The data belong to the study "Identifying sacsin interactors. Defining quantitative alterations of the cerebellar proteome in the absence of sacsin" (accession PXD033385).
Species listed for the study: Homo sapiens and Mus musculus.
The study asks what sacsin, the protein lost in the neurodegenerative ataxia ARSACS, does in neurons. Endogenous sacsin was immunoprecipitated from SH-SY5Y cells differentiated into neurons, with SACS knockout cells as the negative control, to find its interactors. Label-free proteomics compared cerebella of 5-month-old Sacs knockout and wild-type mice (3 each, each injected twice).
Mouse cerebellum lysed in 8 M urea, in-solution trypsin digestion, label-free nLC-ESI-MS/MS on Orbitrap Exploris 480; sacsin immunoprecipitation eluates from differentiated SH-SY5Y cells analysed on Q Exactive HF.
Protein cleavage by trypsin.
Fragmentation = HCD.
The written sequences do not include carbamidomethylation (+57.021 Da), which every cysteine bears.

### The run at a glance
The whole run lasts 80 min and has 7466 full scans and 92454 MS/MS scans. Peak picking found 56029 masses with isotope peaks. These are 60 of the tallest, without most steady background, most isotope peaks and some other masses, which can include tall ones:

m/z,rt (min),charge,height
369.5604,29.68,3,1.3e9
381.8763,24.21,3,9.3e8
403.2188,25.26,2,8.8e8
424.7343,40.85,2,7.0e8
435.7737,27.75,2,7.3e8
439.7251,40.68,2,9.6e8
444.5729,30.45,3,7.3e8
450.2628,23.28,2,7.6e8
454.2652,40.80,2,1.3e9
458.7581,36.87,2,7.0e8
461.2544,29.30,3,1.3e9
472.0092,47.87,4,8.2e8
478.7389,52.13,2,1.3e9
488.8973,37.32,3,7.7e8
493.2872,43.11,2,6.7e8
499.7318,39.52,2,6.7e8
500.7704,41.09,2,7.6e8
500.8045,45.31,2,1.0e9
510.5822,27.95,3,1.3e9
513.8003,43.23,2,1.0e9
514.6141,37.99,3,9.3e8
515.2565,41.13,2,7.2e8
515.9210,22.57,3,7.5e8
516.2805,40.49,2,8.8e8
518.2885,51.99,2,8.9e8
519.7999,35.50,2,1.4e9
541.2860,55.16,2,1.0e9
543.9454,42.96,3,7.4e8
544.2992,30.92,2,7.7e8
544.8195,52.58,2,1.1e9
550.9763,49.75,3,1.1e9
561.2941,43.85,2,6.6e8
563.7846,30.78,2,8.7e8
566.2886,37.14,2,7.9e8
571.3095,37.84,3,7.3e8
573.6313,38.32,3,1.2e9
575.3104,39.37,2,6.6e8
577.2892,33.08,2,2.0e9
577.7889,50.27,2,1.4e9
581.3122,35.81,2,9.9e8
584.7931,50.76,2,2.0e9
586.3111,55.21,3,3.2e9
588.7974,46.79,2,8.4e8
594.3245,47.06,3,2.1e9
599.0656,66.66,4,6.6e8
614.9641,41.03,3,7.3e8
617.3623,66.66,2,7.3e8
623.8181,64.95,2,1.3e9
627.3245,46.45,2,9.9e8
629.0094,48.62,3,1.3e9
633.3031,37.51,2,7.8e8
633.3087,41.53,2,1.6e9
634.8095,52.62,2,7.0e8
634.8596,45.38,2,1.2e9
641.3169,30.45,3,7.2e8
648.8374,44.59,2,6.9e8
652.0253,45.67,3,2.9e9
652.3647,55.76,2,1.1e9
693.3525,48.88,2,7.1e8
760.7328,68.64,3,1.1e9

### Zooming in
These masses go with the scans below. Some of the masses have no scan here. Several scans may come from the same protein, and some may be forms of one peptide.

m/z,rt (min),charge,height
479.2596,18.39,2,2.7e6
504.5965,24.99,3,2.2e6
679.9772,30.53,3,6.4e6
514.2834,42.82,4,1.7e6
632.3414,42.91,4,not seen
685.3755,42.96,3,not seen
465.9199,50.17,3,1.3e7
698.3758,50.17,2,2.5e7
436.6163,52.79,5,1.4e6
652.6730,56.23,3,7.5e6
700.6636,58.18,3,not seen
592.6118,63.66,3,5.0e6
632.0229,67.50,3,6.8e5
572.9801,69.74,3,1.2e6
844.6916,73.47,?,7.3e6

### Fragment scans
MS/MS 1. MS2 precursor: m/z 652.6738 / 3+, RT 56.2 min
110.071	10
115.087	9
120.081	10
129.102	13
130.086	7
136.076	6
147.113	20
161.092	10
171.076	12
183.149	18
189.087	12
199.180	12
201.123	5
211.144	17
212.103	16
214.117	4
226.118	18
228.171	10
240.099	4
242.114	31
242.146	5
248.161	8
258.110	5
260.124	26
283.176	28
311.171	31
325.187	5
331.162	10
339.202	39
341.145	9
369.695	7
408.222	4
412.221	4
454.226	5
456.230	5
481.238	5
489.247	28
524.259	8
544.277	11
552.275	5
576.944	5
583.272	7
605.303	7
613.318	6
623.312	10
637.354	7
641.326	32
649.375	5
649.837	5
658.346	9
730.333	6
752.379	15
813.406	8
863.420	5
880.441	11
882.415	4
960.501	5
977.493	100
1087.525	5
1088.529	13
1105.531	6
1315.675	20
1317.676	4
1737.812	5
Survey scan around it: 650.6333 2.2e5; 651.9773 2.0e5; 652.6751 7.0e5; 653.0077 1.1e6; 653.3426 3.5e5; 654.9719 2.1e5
Peak assignments:
imm(F)	120.081
y1-H2O	129.102
y1-NH3	130.086
y1	147.113
a2	161.092
b2-H2O	171.076
internal-PL-CO	183.149
b2	189.087
internal-PL	211.144
internal-PGG	212.103
internal-GGV	214.117
internal-QP	226.118
b3-H2O	242.114
y2	248.161
b3	260.124
internal-PGGV	311.171
b4	331.162
internal-PLQ	339.202
internal-PQD	341.145
internal-PGGVP	408.222
internal-PQDL	454.226
y8++	489.247
y9-H2O++	544.277
internal-PQDLE	583.272
b8-H2O	623.312
y5	637.354
b8	641.326
y11-NH3++	649.837
y11++	658.346
y6	752.379
y7-NH3	863.420
y7	880.441
y8	977.493
y9-NH3	1088.529
y11	1315.675
Match: TSAAPGGVPLQPQDLEFTK (99%)
From: Cytochrome b-c1 complex subunit 2, mitochondrial (Uqcrc2, Q9DB77)

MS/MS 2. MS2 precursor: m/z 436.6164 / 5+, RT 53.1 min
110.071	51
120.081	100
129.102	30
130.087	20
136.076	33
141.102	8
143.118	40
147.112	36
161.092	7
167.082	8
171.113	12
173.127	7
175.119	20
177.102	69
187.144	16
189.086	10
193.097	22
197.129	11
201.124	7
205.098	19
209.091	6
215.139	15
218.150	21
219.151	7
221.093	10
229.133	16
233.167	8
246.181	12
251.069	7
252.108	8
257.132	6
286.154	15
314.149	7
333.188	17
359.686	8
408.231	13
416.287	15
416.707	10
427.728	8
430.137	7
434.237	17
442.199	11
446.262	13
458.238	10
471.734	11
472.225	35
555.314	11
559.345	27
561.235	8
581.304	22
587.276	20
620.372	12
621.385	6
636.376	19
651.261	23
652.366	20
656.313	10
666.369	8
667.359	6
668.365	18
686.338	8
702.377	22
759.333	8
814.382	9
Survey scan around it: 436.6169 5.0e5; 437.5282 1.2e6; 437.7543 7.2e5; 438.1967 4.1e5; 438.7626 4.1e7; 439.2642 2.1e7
Peak assignments:
imm(H)	110.071
imm(F)	120.081
imm(Y)	136.076
y1	175.119
a2	187.144
b2-H2O	197.129
b2	215.139
y2-NH3	229.133
y3	333.188
y6++	359.686
y7++	416.707
y4	434.237
y8-H2O++	471.734
y8-NH3++	472.225
y5	581.304
Match: ITSEELHYFVQNHFTSAR (90%)
From: Cytochrome b-c1 complex subunit 2, mitochondrial (Uqcrc2, Q9DB77)

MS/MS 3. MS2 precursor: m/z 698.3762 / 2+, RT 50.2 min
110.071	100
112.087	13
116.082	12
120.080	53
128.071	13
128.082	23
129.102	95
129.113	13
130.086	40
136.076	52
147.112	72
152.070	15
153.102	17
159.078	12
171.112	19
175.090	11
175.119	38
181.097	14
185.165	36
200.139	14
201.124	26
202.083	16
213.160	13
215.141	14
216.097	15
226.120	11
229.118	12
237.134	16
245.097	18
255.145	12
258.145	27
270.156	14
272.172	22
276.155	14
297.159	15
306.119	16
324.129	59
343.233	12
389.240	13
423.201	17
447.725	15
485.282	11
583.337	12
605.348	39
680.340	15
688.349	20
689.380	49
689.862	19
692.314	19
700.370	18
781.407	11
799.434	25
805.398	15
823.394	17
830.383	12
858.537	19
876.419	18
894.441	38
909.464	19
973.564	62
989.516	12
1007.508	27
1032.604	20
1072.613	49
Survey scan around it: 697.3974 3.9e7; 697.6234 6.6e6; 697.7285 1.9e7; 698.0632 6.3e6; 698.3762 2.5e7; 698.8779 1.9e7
Peak assignments:
imm(H)	110.071
y1-H2O	129.102
y1-NH3	130.086
y1	147.112
a2	159.078
internal-HV	237.134
y2-H2O	258.145
y2	276.155
b3-H2O	306.119
b3	324.129
y3	389.240
b4	423.201
b9++	447.725
y11++	605.348
parent-H2O++	689.380
parent-NH3++	689.862
b7-H2O	692.314
b8-H2O	805.398
b8	823.394
y8	858.537
b9-H2O	876.419
b9	894.441
y9	973.564
b10-H2O	989.516
b10	1007.508
y10	1072.613
Match: EGHVDTALALLEK (99%)
From: Ankyrin-1 (Ank1, Q02357)

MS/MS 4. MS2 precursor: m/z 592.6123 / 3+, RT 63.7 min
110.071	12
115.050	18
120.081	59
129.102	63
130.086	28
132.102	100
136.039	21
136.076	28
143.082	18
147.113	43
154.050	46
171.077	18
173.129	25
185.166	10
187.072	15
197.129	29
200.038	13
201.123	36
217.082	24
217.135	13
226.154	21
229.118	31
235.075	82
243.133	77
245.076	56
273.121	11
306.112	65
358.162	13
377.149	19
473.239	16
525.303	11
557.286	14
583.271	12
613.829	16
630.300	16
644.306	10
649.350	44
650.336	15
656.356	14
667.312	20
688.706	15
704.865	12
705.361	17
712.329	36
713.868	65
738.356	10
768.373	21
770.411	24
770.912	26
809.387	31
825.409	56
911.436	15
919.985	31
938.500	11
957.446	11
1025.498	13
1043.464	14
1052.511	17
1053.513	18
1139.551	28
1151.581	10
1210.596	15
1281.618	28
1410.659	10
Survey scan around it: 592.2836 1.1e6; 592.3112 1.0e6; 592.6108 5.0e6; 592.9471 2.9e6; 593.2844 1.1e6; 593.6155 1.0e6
Peak assignments:
imm(H)	110.071
imm(F)	120.081
y1	132.102
b2-CH4SO	171.077
b2	235.075
y2-H2O	243.133
b3	306.112
y3-H2O	358.162
b4	377.149
internal-PFLD	473.239
b11	1043.464
Match: SM(+15.99)AASGNLGHTPFLDEL (90%)
From: Cytochrome b-c1 complex subunit 2, mitochondrial (Uqcrc2, Q9DB77)

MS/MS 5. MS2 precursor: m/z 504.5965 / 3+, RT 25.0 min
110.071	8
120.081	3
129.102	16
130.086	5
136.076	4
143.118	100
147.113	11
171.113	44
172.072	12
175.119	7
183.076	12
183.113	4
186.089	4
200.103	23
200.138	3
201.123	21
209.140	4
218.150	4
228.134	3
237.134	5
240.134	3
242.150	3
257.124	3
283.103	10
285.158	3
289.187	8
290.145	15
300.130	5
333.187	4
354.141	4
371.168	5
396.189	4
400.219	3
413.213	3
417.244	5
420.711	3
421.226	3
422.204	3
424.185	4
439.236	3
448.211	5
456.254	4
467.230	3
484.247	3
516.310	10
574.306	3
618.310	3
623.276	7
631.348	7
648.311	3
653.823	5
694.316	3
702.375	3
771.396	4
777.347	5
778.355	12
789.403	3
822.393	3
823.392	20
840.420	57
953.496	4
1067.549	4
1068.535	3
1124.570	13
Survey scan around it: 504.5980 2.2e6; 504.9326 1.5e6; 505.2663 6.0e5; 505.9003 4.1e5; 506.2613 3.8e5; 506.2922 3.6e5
Peak assignments:
y1-H2O	129.102
y1-NH3	130.086
a2	143.118
y1	147.113
b2	171.113
internal-GN	172.072
internal-LS(-18.01)	183.113
internal-QG	186.089
internal-AQ	200.103
y2-H2O	200.138
y2-NH3	201.123
y2	218.150
internal-NL	228.134
b3	242.150
internal-AQG	257.124
internal-GNL	285.158
y3	289.187
internal-QGN	300.130
internal-AQGN	371.168
y4-NH3	400.219
internal-QGNL	413.213
y4	417.244
y9-H2O++	420.711
y5	516.310
y6	631.348
y7	702.375
y8-H2O	771.396
y8	789.403
y9-H2O	840.420
y10-H2O	953.496
y11-H2O	1067.549
y11-NH3	1068.535
y12-H2O	1124.570
Match: AVAQGNLS(-18.01)SADVQAAK (60%) / AVAQGNLSS(-18.01)ADVQAAK (25%)
Positional isomers that this scan does not fully resolve.
From: Cytochrome b-c1 complex subunit 2, mitochondrial (Uqcrc2, Q9DB77)

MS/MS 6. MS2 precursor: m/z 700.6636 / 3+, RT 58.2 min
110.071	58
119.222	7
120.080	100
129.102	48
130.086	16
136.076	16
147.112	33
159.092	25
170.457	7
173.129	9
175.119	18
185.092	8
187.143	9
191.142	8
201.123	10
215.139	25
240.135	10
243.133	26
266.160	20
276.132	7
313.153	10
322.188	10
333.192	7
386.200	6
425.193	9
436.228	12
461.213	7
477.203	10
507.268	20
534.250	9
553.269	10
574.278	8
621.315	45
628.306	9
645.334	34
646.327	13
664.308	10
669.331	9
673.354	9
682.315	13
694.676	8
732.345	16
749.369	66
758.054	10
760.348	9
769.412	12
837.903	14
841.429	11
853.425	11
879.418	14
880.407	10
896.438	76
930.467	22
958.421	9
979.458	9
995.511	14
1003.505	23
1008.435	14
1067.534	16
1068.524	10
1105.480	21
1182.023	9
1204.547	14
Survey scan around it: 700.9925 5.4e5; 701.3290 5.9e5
Peak assignments:
imm(F)	120.080
y1	175.119
b2-H2O	240.135
internal-FQ	276.132
y2	322.188
y3	436.228
internal-FQNA	461.213
y4	507.268
y5	621.315
b6-H2O	682.315
y6-NH3	732.345
y6	749.369
y7-NH3	879.418
y7	896.438
b8-H2O	958.421
y8	995.511
b9	1105.480
b10	1204.547
Match: EKNEQAFEEVFQNANFR (99%)
From: Replication protein A 70 kDa DNA-binding subunit (Rpa1, Q8VEE4)

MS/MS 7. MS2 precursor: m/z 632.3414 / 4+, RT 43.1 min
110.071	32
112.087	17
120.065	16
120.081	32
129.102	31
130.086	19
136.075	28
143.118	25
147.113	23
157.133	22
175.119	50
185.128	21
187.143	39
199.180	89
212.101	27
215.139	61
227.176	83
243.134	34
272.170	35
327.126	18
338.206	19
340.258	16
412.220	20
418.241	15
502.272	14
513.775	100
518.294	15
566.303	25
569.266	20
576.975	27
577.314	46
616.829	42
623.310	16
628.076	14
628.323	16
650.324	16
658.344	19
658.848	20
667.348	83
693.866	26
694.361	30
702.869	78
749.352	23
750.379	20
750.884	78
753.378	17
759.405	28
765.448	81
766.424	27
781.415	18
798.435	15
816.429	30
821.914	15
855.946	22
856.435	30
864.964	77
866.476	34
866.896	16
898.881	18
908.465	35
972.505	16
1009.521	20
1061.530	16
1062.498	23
Peak assignments:
imm(H)	110.071
imm(R-NH3)	112.087
internal-LA-CO	157.133
y1	175.119
internal-LA	185.128
a2	199.180
internal-PN	212.101
internal-LE-CO	215.139
b2	227.176
internal-LE	243.134
b3	340.258
internal-SPNL	412.220
y4	418.241
y9++	502.272
y11++	566.303
y17+++	576.975
y17+++ iso1	577.314
y12++	616.829
parent-NH3++++	628.076
parent-NH3++++ iso1	628.323
y13-H2O++	658.344
y13-NH3++	658.848
y13++	667.348
y14-H2O++	693.866
y14-NH3++	694.361
y14++	702.869
y15++	759.405
y7	765.448
b8-NH3	781.415
b8	798.435
y16++	816.429
y17-H2O++	855.946
y17-NH3++	856.435
y17++	864.964
y8	866.476
y18++	908.465
y20++	972.505
b10	1009.521
Match: LLLENGASPNLATTAGHTPLHTAAR (99%)
From: Ankyrin-1 (Ank1, Q02357)

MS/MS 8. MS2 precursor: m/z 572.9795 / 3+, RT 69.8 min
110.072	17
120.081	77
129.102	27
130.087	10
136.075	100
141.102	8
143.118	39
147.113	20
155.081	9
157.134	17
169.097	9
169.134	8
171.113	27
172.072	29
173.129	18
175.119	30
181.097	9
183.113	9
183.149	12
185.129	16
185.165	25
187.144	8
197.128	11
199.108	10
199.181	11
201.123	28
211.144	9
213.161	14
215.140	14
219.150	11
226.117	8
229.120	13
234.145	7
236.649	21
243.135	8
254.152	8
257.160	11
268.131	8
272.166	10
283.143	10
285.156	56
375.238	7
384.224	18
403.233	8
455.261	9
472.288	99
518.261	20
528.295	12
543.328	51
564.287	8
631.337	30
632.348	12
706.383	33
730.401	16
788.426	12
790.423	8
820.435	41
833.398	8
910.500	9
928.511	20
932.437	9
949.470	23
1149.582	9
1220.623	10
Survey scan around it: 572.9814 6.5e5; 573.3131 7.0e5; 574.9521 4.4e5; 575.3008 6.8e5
Peak assignments:
imm(Y)	136.075
internal-AP-CO	141.102
internal-GL-CO	143.118
internal-IA-CO	157.134
internal-AP	169.097
internal-GL	171.113
b2	172.072
internal-SL-CO	173.129
y1	175.119
internal-SL-H2O	183.113
internal-PL-CO	183.149
internal-IA	185.129
internal-LV-CO	185.165
internal-SL	201.123
internal-PL	211.144
internal-LV	213.161
internal-LE-CO	215.140
y4++	236.649
internal-LE	243.135
a3	257.160
b3-NH3	268.131
y5++	272.166
b3	285.156
y3	375.238
b4	384.224
y4-NH3	455.261
y4	472.288
y5	543.328
y6	706.383
y7	820.435
y8-NH3	932.437
y8	949.470
y10	1149.582
y11	1220.623
Match: NGLVIASLENYAPLSR (99%)
From: Cytochrome b-c1 complex subunit 2, mitochondrial (Uqcrc2, Q9DB77)

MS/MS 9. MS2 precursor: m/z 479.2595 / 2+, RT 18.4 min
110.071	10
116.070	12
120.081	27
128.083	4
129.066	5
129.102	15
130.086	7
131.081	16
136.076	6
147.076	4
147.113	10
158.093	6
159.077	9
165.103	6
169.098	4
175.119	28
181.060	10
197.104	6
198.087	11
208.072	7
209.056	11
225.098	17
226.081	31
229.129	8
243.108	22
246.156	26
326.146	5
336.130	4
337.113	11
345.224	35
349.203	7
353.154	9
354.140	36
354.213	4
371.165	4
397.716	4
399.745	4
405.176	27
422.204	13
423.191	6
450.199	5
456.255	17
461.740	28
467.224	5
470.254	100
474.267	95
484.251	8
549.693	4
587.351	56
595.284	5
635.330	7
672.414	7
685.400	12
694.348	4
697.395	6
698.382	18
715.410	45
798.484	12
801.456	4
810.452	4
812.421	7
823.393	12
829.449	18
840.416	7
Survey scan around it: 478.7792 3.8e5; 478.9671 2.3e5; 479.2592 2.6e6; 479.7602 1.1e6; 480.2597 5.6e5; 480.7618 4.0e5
Peak assignments:
y1-NH3	158.093
y1	175.119
b2-H2O	225.098
b2-NH3	226.081
y2-NH3	229.129
b2	243.108
y2	246.156
y3	345.224
y6-H2O++	349.203
b3-H2O	353.154
b3-NH3	354.140
b3	371.165
y4-H2O	456.255
b4-NH3	467.224
parent-H2O++	470.254
y4	474.267
b4	484.251
y5	587.351
b5-H2O	595.284
b6-H2O	694.348
y6-H2O	697.395
y6-NH3	698.382
y6	715.410
y7-NH3	812.421
y7	829.449
Match: QNQIEVAR (99%)
From: Ankyrin-1 (Ank1, Q02357)

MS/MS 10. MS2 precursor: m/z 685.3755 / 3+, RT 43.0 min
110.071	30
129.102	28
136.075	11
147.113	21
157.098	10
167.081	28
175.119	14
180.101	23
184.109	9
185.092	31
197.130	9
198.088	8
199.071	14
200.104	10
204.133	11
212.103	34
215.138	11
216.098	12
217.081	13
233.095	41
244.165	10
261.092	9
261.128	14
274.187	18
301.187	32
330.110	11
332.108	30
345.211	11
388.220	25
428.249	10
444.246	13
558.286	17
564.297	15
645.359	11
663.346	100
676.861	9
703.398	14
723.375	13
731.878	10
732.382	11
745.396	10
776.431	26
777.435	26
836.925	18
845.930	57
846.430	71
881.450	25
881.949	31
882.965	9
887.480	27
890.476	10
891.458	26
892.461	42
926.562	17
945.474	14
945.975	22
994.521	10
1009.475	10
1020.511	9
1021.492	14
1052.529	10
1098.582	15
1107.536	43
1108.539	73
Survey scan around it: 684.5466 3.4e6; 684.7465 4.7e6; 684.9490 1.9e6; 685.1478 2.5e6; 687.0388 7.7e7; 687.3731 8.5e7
Peak assignments:
imm(H)	110.071
y1-H2O	129.102
y1	147.113
y2	204.133
b11++	645.359
b15-NH3++	846.430
b16-NH3++	881.949
b16++	890.476
y17-NH3++	891.458
Match: VRLAELLLEHDAHPNAAGK (60%)
From: Ankyrin-1 (Ank1, Q02357), if the peptide is right

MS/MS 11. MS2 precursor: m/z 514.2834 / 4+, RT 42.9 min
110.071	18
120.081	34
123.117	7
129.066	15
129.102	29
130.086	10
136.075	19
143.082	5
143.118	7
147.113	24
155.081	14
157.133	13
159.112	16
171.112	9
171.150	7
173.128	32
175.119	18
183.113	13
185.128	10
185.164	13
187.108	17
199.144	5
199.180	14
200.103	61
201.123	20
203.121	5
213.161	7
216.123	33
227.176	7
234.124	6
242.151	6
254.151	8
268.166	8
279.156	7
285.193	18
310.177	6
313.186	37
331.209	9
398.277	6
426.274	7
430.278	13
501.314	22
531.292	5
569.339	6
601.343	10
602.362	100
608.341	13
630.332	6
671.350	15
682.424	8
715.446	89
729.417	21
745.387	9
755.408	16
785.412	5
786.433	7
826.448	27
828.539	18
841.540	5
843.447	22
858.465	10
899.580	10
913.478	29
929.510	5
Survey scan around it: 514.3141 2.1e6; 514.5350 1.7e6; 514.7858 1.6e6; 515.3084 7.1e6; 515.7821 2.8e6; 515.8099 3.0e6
Peak assignments:
imm(H)	110.071
b2-NH3++	120.081
y1-H2O	129.102
y1-NH3	130.086
y1	147.113
y2-NH3	187.108
y6++	279.156
b5	569.339
b6	682.424
Match: VRLAELLLEHDAHPNAAGK (90%)
From: Ankyrin-1 (Ank1, Q02357)
Further peaks fit a co-eluting peptide: GAALITAVGVR/2 at m/z 514.32, with b2 129.066, y1 175.119, b3 200.103, b4 313.186, y3 331.209, b5 426.274, y4 430.278, y5 501.314, y6 602.362, y7 715.446

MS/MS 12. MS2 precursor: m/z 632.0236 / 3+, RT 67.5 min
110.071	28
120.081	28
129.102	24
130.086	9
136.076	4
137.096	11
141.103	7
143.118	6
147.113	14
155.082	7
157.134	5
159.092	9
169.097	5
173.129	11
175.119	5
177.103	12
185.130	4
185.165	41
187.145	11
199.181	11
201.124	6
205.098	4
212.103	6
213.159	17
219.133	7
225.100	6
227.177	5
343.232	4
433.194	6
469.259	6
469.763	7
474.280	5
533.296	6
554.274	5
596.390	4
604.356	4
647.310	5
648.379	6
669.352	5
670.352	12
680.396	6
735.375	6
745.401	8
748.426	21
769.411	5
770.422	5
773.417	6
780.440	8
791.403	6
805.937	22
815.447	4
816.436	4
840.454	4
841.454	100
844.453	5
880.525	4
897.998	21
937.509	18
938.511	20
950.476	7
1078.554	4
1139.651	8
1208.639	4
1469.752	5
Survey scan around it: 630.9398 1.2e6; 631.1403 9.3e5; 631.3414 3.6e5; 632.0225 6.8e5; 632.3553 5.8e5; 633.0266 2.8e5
Peak assignments:
imm(W)	159.092
y1	175.119
a2	185.165
b2	213.159
y3	474.280
y10++	648.379
y12++	748.426
y13++	805.937
y6	816.436
y14++	841.454
y15++	897.998
y9	1139.651
Match: VLADAERPLLVQDLWR (99%)
From: Ras-interacting protein 1 (Rasip1, Q3U0S6)

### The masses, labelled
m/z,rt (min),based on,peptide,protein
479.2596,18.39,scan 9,QNQIEVAR,Ank1
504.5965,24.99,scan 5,AVAQGNLS(-18.01)SADVQAAK (site uncertain),Uqcrc2
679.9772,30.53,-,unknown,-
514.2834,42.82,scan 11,VRLAELLLEHDAHPNAAGK,Ank1
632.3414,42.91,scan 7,LLLENGASPNLATTAGHTPLHTAAR,Ank1
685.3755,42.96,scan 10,VRLAELLLEHDAHPNAAGK (uncertain),"Ank1, if the peptide is right"
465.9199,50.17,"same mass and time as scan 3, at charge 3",EGHVDTALALLEK,Ank1
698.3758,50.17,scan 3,EGHVDTALALLEK,Ank1
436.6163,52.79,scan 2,ITSEELHYFVQNHFTSAR,Uqcrc2
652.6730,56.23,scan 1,TSAAPGGVPLQPQDLEFTK,Uqcrc2
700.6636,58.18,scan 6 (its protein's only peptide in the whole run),EKNEQAFEEVFQNANFR,Rpa1 (rests on one peptide)
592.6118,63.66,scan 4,SM(+15.99)AASGNLGHTPFLDEL,Uqcrc2
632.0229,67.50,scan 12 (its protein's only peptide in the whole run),VLADAERPLLVQDLWR,Rasip1 (rests on one peptide)
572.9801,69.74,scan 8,NGLVIASLENYAPLSR,Uqcrc2
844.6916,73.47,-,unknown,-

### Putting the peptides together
- Scans 1, 2, 4, 5 and 8: 5 peptides of Cytochrome b-c1 complex subunit 2, mitochondrial (Uqcrc2, Q9DB77). These scans cover residues 24-42, 45-60, 200-217, 360-375 and 437-453 of its 453 residues.
- Scans 3, 7, 9 and 11: 4 peptides of Ankyrin-1 (Ank1, Q02357). These scans cover residues 484-521, 545-563 and 608-615 of its 1862 residues. Scan 10 may belong here too.